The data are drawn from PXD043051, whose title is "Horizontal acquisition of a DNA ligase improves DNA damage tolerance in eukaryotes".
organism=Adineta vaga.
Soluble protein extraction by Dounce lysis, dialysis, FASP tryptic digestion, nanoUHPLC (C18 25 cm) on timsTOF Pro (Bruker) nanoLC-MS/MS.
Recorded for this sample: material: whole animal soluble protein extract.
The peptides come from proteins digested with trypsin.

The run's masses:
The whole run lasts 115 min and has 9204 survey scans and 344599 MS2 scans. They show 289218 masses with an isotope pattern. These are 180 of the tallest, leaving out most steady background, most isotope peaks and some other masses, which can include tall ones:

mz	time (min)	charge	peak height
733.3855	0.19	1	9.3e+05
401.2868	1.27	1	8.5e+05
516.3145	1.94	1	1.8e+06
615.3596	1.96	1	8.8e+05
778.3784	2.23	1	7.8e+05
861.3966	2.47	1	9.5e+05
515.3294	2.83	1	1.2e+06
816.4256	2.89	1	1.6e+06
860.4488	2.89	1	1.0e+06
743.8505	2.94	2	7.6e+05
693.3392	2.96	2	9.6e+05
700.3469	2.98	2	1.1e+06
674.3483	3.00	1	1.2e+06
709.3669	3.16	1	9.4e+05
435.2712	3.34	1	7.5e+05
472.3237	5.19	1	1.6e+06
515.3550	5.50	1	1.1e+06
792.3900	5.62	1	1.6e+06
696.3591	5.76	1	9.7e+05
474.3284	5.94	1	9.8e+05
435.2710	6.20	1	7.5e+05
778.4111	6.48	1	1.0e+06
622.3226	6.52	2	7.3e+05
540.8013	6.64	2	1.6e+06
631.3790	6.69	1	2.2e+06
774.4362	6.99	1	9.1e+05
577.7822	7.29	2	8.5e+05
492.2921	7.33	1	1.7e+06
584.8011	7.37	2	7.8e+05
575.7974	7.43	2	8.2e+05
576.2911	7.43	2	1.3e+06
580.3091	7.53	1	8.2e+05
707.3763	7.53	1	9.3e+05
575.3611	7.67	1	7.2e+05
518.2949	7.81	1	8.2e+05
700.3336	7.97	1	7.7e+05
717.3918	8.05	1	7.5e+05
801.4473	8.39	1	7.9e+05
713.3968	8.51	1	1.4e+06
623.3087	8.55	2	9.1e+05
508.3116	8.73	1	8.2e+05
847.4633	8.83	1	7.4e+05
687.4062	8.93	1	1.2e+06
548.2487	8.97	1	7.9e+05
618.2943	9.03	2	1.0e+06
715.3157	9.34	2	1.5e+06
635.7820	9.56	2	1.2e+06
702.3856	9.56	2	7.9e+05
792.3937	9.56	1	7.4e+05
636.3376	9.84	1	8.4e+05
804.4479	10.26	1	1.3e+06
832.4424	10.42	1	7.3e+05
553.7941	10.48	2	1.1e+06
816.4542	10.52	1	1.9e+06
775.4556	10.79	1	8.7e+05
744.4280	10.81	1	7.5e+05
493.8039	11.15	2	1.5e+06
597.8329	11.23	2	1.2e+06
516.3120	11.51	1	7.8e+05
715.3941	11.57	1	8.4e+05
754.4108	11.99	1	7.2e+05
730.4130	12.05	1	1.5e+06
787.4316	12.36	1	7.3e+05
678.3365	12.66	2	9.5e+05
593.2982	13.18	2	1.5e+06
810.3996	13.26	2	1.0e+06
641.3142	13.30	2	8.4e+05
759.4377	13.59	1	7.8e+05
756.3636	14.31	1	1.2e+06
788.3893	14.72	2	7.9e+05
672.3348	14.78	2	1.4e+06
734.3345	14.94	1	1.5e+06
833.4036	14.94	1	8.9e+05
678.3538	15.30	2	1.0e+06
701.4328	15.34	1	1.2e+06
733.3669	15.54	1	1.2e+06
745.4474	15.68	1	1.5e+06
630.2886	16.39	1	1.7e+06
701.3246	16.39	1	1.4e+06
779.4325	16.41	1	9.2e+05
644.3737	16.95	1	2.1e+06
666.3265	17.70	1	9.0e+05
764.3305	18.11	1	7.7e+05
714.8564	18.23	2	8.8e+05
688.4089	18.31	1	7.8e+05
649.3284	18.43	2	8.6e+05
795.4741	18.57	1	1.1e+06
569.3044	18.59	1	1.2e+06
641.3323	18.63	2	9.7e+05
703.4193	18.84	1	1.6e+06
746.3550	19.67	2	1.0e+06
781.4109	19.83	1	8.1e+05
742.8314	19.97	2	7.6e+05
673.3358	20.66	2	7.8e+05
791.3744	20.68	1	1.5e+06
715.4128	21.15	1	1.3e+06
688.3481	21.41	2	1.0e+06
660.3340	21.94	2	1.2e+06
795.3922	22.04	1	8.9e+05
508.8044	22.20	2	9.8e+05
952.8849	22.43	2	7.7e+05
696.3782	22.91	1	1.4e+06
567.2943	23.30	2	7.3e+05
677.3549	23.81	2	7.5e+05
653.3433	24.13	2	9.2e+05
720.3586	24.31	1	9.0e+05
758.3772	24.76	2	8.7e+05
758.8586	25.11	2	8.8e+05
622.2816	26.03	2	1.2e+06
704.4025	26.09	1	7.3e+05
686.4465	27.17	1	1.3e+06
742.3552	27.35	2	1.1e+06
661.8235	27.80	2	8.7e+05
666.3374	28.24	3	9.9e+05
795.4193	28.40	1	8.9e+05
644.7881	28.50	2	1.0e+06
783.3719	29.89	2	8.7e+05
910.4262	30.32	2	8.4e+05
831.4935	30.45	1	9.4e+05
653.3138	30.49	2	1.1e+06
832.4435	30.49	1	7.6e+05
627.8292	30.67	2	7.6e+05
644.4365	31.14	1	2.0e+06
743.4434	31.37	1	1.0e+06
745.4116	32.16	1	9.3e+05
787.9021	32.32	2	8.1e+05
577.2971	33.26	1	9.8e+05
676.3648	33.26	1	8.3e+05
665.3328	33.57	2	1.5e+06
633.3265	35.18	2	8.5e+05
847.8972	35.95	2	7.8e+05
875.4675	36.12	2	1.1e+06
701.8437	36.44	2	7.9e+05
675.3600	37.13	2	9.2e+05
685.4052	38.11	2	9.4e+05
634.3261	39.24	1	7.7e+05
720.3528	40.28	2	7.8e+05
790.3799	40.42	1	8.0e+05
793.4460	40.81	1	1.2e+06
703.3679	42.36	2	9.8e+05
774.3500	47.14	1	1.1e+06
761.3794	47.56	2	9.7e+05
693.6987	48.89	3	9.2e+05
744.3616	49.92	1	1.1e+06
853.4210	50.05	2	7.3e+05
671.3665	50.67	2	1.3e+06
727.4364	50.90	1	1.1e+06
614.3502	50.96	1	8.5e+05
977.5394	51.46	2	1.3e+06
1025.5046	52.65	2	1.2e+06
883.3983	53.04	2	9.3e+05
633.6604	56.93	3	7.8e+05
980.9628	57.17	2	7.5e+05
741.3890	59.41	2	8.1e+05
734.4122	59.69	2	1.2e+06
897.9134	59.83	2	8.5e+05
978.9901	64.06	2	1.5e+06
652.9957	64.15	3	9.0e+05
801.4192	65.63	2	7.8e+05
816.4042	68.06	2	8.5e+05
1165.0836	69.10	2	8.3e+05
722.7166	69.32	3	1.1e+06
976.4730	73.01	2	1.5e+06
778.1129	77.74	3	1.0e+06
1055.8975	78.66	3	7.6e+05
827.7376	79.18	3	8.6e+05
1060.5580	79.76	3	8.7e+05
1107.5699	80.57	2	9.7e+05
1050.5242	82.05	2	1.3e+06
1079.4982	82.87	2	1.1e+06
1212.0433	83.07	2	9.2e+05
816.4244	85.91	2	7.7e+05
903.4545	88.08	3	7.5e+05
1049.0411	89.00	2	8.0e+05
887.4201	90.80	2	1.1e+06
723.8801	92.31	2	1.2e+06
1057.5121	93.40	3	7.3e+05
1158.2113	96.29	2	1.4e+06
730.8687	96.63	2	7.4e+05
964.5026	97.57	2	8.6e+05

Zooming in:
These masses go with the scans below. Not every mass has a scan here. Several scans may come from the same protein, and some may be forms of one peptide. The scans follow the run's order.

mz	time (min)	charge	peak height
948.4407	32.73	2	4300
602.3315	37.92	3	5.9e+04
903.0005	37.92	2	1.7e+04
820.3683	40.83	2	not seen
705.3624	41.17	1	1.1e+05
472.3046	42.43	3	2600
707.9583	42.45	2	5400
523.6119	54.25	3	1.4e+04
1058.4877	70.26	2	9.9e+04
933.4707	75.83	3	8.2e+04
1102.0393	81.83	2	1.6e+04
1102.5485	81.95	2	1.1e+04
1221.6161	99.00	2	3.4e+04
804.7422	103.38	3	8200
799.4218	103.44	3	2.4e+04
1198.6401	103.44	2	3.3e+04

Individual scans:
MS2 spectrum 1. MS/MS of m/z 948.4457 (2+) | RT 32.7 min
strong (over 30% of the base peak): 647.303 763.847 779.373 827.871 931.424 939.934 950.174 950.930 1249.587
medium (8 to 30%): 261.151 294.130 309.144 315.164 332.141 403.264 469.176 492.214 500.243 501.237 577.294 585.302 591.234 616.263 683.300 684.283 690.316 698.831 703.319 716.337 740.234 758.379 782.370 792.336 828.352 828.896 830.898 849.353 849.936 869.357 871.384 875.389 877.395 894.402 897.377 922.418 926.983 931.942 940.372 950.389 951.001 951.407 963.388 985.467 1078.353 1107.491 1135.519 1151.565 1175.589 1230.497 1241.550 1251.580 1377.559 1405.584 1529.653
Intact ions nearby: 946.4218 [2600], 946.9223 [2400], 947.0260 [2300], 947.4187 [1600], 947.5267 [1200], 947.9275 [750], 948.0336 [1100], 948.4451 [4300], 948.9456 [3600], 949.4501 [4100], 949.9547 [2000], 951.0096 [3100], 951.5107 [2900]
Possible sequences:
1. LQEEFNQLDC(cam)TDKQK (near certain)
From: mitogen-activated protein kinase kinase (EDS130_LOCUS2070, A0A813P402, Adineta ricciae)
Marked peaks: 403.264: y3, 500.243: b4, 647.303: b5, 690.316: y11-NH3 2+, 698.831: y11 2+, 779.373: y6, 827.871: y13 2+, 871.384: b7-H2O, 875.389: b14 2+, 894.402: y7, 939.934: prec-NH3 2+, 985.467: b8-NH3, 1249.587: y10

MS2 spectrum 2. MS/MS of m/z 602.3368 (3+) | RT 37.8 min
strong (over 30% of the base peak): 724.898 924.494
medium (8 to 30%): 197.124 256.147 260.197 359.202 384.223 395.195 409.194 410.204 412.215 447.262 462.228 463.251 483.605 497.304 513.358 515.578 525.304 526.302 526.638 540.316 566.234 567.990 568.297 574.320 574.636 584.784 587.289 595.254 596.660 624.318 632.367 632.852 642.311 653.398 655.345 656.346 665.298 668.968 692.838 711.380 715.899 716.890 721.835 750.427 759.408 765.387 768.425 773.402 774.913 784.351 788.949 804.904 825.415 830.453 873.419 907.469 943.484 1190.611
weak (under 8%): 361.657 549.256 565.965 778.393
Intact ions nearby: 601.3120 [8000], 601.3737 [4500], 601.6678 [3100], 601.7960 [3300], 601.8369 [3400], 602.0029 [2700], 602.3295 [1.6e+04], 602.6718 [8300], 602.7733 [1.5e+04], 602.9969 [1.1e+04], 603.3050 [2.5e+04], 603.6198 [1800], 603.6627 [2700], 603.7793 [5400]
Possible sequences:
1. DIKPSNILVNHQGEIK (near certain)
From: mitogen-activated protein kinase kinase (EDS130_LOCUS2070, A0A813P402, Adineta ricciae)
Marked peaks: 260.197: y2, 525.304: internal PSNIL, 526.302: y14 3+, 526.638: y14 3+ iso1, 574.320: y5, 596.660: prec-NH3 3+, 632.852: y11 2+, 655.345: b6, 711.380: y6, 715.899: y13-H2O 2+, 724.898: y13 2+, 750.427: b7-H2O, 768.425: b7, 773.402: b14 2+, 788.949: y14 2+, 825.415: y7, 907.469: y8-NH3, 924.494: y8

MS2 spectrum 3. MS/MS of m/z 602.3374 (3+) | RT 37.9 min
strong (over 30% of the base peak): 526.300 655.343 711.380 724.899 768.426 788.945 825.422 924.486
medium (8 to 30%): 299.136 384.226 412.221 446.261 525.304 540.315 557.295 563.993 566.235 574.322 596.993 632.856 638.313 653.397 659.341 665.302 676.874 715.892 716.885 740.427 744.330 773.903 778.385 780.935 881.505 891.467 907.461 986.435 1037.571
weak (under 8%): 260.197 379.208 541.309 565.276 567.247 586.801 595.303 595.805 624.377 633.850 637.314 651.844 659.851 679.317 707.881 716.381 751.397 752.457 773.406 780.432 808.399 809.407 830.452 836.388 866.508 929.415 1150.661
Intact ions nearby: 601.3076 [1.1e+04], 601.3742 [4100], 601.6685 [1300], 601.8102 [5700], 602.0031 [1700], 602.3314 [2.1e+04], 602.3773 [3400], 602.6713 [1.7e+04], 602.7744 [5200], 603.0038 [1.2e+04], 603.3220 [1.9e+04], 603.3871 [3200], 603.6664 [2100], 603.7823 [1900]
The same precursor as scan 2 and at about the same time. Shared peaks include scan 2's y5, y6, y7, y8, y11 2+, y13 2+, y14 2+ and y14 3+.
Possible sequences:
1. DIKPSNILVNHQGEIK (near certain)
From: mitogen-activated protein kinase kinase (EDS130_LOCUS2070, A0A813P402, Adineta ricciae)
Marked peaks: 260.197: y2, 299.136: internal PSN, 412.221: internal PSNI, 446.261: y4, 525.304: internal PSNIL, 526.300: y14 3+, 557.295: y5-NH3, 563.993: y15 3+, 574.322: y5, 624.377: internal PSNILV, 632.856: y11 2+, 638.313: b6-NH3, 655.343: b6, 711.380: y6, 715.892: y13-H2O 2+, 716.381: y13-NH3 2+, 716.885: y13-NH3 2+ iso1, 724.899: y13 2+, 740.427: a7, 751.397: b7-NH3, 768.426: b7, 773.406: b14 2+, 780.432: y14-NH3 2+, 780.935: y14-NH3 2+ iso1, 788.945: y14 2+, 808.399: y7-NH3, 825.422: y7, 881.505: b8, 907.461: y8-NH3, 924.486: y8, 1037.571: y9, 1150.661: y10
Probable second peptide in the scan: AFGGQSYDFGR (2+), giving 379.208: y3, 744.330: y6, 929.415: y8, 986.435: y9

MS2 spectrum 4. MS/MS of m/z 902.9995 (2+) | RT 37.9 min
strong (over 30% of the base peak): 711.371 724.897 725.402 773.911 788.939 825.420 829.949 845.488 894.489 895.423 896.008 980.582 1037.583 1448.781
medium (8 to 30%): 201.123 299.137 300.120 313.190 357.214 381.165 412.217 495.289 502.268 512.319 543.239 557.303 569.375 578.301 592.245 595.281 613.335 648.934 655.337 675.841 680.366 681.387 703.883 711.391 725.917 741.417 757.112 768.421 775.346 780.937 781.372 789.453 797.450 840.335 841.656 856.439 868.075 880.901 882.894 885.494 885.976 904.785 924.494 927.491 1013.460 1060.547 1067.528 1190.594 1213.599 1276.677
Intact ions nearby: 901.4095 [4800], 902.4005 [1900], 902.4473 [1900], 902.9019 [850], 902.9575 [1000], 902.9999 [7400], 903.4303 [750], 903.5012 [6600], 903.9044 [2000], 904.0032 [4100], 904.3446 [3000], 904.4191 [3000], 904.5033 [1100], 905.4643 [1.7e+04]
Same neutral mass as scan 2, in a different charge state and at about the same time. Recurring here: that scan's b6, b7, y6, y7, y8, y13 2+ and y14 2+.
Possible sequences:
1. DIKPSNILVNHQGEIK (near certain)
From: mitogen-activated protein kinase kinase (EDS130_LOCUS2070, A0A813P402, Adineta ricciae)
Marked peaks: 201.123: a2, 299.137: internal PSN, 313.190: internal KPS, 357.214: b3, 412.217: internal PSNI, 557.303: y5-NH3, 655.337: b6, 680.366: b12 2+, 711.371: y6, 724.897: y13 2+, 725.402: y13 2+ iso1, 768.421: b7, 788.939: y14 2+, 825.420: y7, 829.949: b15 2+, 845.488: y15 2+, 894.489: prec-NH3 2+, 924.494: y8, 980.582: b9, 1037.583: y9, 1448.781: y13

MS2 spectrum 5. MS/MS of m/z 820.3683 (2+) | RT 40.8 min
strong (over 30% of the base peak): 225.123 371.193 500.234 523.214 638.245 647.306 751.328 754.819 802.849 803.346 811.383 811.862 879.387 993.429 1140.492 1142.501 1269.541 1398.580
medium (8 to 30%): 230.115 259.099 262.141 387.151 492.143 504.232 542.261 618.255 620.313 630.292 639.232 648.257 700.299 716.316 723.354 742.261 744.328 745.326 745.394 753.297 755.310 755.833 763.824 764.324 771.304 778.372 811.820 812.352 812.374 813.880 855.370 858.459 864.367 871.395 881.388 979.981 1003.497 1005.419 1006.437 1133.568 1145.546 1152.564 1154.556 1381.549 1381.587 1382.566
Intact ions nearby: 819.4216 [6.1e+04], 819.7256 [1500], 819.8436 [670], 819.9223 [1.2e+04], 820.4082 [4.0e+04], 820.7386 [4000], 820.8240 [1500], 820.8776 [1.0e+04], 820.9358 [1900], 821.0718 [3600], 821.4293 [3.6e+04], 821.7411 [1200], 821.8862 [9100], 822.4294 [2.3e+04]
Compared with scan 1, the neutral mass is about 256.15 Da lighter. Shared peaks include scan 1's b4 and b5. Shifted by that mass: that scan's y6 to 523.214 (y4 here), y7 to 638.245 (y5 here), y10 to 993.429 (y8 here).
Possible sequences:
1. LQEEFNQLDC(cam)TDK (near certain)
From: mitogen-activated protein kinase kinase (EDS130_LOCUS2070, A0A813P402, Adineta ricciae)
Marked peaks: 225.123: b2-NH3, 262.141: y2, 371.193: b3, 387.151: internal QEE, 500.234: b4, 523.214: y4, 638.245: y5, 647.306: b5, 744.328: b6-NH3, 751.328: y6, 754.819: y12-H2O 2+, 755.310: y12-NH3 2+, 763.824: y12 2+, 764.324: y12 2+ iso1, 811.862: prec-NH3 2+, 871.395: b7-H2O, 879.387: y7, 993.429: y8, 1140.492: y9, 1269.541: y10, 1381.549: y11-NH3, 1398.580: y11

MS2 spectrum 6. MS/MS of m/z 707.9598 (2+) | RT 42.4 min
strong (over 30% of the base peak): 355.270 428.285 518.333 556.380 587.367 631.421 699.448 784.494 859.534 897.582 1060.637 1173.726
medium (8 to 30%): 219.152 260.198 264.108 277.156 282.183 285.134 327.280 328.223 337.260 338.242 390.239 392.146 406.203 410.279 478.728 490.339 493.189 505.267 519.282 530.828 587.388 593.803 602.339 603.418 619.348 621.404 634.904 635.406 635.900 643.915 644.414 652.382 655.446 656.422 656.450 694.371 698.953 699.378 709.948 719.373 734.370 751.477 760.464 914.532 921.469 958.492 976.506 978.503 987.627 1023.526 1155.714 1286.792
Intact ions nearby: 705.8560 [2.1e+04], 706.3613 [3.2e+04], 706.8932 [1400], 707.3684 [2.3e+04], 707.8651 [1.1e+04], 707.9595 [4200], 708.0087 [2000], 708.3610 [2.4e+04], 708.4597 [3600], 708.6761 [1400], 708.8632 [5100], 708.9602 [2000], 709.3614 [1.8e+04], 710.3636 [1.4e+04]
Possible sequences:
1. KLIYLEVKPALK (near certain)
From: mitogen-activated protein kinase kinase (EDS130_LOCUS2070, A0A813P402, Adineta ricciae)
Marked peaks: 260.198: y2, 277.156: internal IY, 282.183: internal PAL, 327.280: a3, 328.223: y6 2+, 337.260: b3-H2O, 338.242: b3-NH3, 355.270: b3, 390.239: internal LIY, 410.279: y4-H2O, 428.285: y4, 490.339: a4, 505.267: internal YLEV, 518.333: b4, 519.282: internal IYLE, 530.828: y9 2+, 556.380: y5, 587.367: y10 2+, 631.421: b5, 634.904: b11 2+, 635.406: y11-NH3 2+, 643.915: y11 2+, 655.446: y6, 698.953: prec-H2O 2+, 699.448: prec-NH3 2+, 760.464: b6, 784.494: y7, 859.534: b7, 897.582: y8, 987.627: b8, 1060.637: y9, 1155.714: b10, 1173.726: y10, 1286.792: y11

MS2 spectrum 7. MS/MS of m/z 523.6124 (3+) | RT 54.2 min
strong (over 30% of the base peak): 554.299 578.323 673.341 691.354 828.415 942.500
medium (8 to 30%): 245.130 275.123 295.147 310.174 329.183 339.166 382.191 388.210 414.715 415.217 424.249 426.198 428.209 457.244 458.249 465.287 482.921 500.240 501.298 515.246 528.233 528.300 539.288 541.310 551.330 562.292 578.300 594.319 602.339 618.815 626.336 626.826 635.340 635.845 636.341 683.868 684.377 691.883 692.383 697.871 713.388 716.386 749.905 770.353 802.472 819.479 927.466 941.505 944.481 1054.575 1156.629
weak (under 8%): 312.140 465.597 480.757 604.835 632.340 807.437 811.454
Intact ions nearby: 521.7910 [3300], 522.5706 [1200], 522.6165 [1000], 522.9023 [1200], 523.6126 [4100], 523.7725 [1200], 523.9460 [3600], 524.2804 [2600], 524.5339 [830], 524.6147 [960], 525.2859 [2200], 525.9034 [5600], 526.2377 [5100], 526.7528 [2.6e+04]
Possible sequences:
1. ADLNTLLHHPFYK (near certain)
From: a variant or close relative of mitogen-activated protein kinase kinase (EDS130_LOCUS2070, A0A813P402, Adineta ricciae)
Marked peaks: 310.174: y2, 329.183: internal LNT, 388.210: internal LHH, 414.715: y6 2+, 457.244: y3, 515.246: b5, 554.299: y4, 578.323: y9 2+, 626.336: y10-H2O 2+, 626.826: y10-NH3 2+, 635.340: y10 2+, 635.845: y10 2+ iso1, 636.341: y10 2+ iso2, 691.354: y5, 691.883: y11 2+, 692.383: y11 2+ iso1, 828.415: y6, 941.505: y7, 1054.575: y8

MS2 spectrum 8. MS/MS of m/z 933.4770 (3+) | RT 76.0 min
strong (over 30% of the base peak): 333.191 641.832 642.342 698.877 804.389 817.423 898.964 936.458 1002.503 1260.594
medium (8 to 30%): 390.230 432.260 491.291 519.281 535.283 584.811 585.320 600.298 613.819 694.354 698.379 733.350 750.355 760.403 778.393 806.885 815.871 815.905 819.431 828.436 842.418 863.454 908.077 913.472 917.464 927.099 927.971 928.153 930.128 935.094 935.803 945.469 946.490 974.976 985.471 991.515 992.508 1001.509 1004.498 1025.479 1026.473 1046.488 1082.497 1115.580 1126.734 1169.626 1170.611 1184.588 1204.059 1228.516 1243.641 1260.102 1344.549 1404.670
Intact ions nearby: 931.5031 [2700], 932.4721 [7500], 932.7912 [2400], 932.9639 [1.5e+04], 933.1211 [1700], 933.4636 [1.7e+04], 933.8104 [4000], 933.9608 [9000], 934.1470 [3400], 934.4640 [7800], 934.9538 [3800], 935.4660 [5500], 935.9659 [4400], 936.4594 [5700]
Possible sequences:
1. AVGELKQDDLVNIC(cam)ELGQGNGGVVWK (very likely)
From: mitogen-activated protein kinase kinase (EDS130_LOCUS2070, A0A813P402, Adineta ricciae)
Marked peaks: 333.191: y2, 432.260: y3, 535.283: b10 2+, 584.811: b11 2+, 613.819: y12-NH3 2+, 641.832: b12 2+, 698.379: b13 2+, 698.877: b13 2+ iso1, 750.355: y14-NH3 2+, 778.393: b14 2+, 806.885: y15-H2O 2+, 815.905: y15 2+, 913.472: y17-NH3 2+, 927.971: b17 2+, 1001.509: y10, 1243.641: y12

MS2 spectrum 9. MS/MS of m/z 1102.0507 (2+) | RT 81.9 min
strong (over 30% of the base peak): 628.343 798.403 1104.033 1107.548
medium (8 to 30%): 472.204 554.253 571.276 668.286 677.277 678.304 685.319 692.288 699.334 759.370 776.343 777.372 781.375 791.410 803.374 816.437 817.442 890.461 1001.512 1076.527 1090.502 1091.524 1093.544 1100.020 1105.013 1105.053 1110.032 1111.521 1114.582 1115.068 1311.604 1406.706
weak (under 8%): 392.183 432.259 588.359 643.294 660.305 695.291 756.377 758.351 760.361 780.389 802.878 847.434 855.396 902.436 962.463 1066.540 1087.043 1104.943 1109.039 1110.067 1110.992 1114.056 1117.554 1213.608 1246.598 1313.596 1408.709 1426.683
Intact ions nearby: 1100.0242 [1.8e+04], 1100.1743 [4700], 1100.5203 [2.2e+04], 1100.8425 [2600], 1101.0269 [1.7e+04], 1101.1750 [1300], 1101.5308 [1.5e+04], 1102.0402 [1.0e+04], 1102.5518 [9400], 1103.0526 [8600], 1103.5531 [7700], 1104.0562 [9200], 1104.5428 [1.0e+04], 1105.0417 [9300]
Possible sequences:
1. QDDLVNIC(cam)ELGQGNGGVVWK as its M+2 isotope (very likely)
From: mitogen-activated protein kinase kinase (EDS130_LOCUS2070, A0A813P402, Adineta ricciae)
Marked peaks: 432.259: y3, 472.204: b4, 554.253: b5-NH3, 571.276: b5, 588.359: y5, 628.343: y6-NH3, 668.286: b6-NH3, 685.319: b6, 780.389: b7-H2O, 781.375: b7-NH3, 798.403: b7, 816.437: y8, 817.442: y8 iso1, 1001.512: y10, 1114.582: y11

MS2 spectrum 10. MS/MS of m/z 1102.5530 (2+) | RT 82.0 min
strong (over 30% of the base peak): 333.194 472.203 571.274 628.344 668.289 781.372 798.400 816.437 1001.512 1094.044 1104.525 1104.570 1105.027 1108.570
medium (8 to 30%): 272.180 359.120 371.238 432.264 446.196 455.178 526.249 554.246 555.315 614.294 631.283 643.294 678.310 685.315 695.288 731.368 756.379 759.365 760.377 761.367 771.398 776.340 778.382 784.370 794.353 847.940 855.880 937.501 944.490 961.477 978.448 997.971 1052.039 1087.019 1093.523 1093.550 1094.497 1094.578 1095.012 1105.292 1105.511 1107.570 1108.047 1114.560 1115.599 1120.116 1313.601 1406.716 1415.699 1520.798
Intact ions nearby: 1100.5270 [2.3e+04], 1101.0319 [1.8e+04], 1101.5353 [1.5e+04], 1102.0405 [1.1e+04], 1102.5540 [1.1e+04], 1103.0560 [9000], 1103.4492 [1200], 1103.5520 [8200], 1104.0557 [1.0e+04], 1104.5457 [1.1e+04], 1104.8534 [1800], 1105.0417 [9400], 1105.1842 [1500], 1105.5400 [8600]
Possible sequences:
1. QDDLVNIC(cam)ELGQGNGGVVWK as its M+3 isotope (near certain)
From: mitogen-activated protein kinase kinase (EDS130_LOCUS2070, A0A813P402, Adineta ricciae)
Marked peaks: 333.194: y2, 359.120: b3, 432.264: y3, 455.178: b4-NH3, 472.203: b4, 554.246: b5-NH3, 571.274: b5, 628.344: y6-NH3, 668.289: b6-NH3, 685.315: b6, 781.372: b7-NH3, 798.400: b7, 816.437: y8, 944.490: y9, 1001.512: y10

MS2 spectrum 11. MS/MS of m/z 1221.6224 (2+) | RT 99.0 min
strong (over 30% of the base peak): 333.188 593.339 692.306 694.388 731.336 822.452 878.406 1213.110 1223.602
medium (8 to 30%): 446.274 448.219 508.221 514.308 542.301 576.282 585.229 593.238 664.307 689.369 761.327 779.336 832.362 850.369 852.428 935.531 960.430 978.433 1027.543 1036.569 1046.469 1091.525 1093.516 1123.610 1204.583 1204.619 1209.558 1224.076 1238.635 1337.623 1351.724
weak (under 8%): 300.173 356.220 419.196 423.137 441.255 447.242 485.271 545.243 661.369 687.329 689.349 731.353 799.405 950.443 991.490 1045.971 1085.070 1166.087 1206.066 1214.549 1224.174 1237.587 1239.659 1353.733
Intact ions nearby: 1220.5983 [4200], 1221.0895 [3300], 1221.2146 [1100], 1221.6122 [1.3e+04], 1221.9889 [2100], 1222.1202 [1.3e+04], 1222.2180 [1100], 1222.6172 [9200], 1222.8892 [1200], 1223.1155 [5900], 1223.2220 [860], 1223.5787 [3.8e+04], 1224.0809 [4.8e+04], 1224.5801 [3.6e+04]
Possible sequences: no reliable match

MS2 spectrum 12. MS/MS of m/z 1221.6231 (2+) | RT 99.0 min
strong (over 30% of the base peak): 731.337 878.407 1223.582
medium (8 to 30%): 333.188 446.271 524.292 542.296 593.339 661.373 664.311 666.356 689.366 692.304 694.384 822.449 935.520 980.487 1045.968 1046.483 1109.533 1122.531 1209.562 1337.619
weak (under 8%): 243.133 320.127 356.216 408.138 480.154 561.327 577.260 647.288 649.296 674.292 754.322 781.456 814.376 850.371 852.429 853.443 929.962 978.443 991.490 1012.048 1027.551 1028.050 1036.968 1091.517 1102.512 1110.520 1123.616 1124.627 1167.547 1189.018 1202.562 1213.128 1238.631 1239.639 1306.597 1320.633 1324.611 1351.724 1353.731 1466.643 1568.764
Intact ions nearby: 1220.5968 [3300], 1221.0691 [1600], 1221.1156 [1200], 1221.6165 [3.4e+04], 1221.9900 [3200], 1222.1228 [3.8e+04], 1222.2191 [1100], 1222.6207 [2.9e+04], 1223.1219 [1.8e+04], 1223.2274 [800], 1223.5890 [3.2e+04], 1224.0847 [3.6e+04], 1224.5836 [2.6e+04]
Possible sequences: unassigned

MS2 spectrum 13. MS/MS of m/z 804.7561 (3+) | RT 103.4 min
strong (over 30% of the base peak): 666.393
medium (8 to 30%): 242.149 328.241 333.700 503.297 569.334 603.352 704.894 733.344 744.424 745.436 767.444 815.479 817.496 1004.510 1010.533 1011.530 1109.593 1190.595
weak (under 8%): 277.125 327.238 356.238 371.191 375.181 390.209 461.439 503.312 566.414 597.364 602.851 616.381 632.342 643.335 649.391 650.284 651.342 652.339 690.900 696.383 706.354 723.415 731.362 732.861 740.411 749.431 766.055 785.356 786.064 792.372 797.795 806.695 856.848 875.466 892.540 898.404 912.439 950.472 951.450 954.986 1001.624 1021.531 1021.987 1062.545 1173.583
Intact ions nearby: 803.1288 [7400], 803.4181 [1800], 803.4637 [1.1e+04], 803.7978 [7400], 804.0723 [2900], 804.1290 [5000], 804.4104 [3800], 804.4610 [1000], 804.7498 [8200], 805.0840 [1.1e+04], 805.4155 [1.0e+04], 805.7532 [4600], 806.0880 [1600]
Possible sequences:
1. GLAIFELMEWIVNETPPSLPR (near certain)
From: a variant or close relative of mitogen-activated protein kinase kinase (EDS130_LOCUS2070, A0A813P402, Adineta ricciae)
Marked peaks: 242.149: b3, 333.700: y6 2+, 569.334: y5, 666.393: y6, 696.383: y12-NH3 2+, 704.894: y12 2+, 744.424: b7, 749.431: y7-H2O, 767.444: y7, 875.466: b8, 1004.510: b9, 1010.533: y9, 1109.593: y10, 1190.595: b10

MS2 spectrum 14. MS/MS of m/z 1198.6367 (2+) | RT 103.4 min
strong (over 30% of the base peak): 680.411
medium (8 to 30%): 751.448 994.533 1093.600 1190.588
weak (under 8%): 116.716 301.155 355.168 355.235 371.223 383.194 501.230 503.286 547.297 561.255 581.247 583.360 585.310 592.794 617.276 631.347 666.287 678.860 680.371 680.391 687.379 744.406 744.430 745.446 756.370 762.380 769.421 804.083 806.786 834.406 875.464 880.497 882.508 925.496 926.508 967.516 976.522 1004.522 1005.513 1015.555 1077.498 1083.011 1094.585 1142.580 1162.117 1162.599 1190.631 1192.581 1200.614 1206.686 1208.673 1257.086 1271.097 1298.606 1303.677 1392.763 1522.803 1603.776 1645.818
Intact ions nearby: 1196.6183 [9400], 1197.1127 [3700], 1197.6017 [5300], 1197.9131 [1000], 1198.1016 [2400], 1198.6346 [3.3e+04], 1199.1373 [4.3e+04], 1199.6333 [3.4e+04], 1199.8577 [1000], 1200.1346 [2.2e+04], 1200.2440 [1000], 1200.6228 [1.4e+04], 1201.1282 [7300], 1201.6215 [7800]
Possible sequences:
1. GLAIFELMEWIVNEAPPTLPR (near certain)
From: a variant or close relative of mitogen-activated protein kinase kinase (EDS130_LOCUS2070, A0A813P402, Adineta ricciae)
Marked peaks: 355.235: b4, 503.286: internal IFEL, 583.360: y5, 631.347: b6, 680.411: y6, 744.430: b7, 751.448: y7, 875.464: b8, 880.497: y8, 976.522: y9-H2O, 994.533: y9, 1004.522: b9, 1093.600: y10, 1162.599: a10, 1190.588: b10, 1206.686: y11, 1303.677: b11, 1392.763: y12, 1645.818: b14

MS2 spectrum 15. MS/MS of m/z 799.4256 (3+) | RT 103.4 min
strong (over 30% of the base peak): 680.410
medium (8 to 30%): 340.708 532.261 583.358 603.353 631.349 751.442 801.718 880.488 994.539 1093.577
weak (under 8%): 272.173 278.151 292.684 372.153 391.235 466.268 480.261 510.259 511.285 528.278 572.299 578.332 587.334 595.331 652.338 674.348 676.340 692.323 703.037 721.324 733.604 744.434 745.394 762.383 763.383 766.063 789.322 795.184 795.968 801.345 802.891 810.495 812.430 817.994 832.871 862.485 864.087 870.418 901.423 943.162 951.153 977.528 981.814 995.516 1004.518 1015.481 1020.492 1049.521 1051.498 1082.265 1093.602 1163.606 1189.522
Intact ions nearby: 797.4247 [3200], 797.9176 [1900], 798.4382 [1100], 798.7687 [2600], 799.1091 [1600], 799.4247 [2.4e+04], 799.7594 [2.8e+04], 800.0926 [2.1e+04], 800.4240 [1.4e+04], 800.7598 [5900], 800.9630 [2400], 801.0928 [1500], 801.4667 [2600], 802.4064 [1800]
The same neutral mass as scan 14, in a different charge state and at about the same time. Shared peaks include that scan's b7, b9, y5, y6, y7, y8, y9 and y10.
Possible sequences:
1. GLAIFELMEWIVNEAPPTLPR (near certain)
From: a variant or close relative of mitogen-activated protein kinase kinase (EDS130_LOCUS2070, A0A813P402, Adineta ricciae)
Marked peaks: 272.173: y2, 340.708: y6 2+, 583.358: y5, 595.331: y11-NH3 2+, 603.353: a6, 631.349: b6, 680.410: y6, 744.434: b7, 751.442: y7, 862.485: y8-H2O, 880.488: y8, 994.539: y9, 1004.518: b9, 1093.602: y10

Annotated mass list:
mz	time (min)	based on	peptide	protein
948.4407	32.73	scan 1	LQEEFNQLDC(cam)TDKQK	mitogen-activated protein kinase kinase (A0A813P402)
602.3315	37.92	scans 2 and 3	DIKPSNILVNHQGEIK	mitogen-activated protein kinase kinase (A0A813P402)
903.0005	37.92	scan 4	DIKPSNILVNHQGEIK	mitogen-activated protein kinase kinase (A0A813P402)
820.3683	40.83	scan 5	LQEEFNQLDC(cam)TDK	mitogen-activated protein kinase kinase (A0A813P402)
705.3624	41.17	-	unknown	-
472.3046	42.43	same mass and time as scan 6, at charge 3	KLIYLEVKPALK	mitogen-activated protein kinase kinase (A0A813P402)
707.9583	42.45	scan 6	KLIYLEVKPALK	mitogen-activated protein kinase kinase (A0A813P402)
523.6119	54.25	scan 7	ADLNTLLHHPFYK	a variant or close relative of mitogen-activated protein kinase kinase (A0A813P402)
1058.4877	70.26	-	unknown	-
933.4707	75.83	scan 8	AVGELKQDDLVNIC(cam)ELGQGNGGVVWK	mitogen-activated protein kinase kinase (A0A813P402)
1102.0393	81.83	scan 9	QDDLVNIC(cam)ELGQGNGGVVWK as its M+2 isotope	mitogen-activated protein kinase kinase (A0A813P402)
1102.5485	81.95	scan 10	QDDLVNIC(cam)ELGQGNGGVVWK as its M+3 isotope	mitogen-activated protein kinase kinase (A0A813P402)
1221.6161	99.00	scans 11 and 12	unknown	-
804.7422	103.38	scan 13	GLAIFELMEWIVNETPPSLPR	a variant or close relative of mitogen-activated protein kinase kinase (A0A813P402)
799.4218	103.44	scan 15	GLAIFELMEWIVNEAPPTLPR	a variant or close relative of mitogen-activated protein kinase kinase (A0A813P402)
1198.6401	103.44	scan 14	GLAIFELMEWIVNEAPPTLPR	a variant or close relative of mitogen-activated protein kinase kinase (A0A813P402)

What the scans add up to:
- Scans 1, 2, 3, 4, 5, 6, 7, 8, 9, 10, 13, 14 and 15: 9 peptides of mitogen-activated protein kinase kinase (EDS130_LOCUS2070, A0A813P402, Adineta ricciae) or of its close relatives.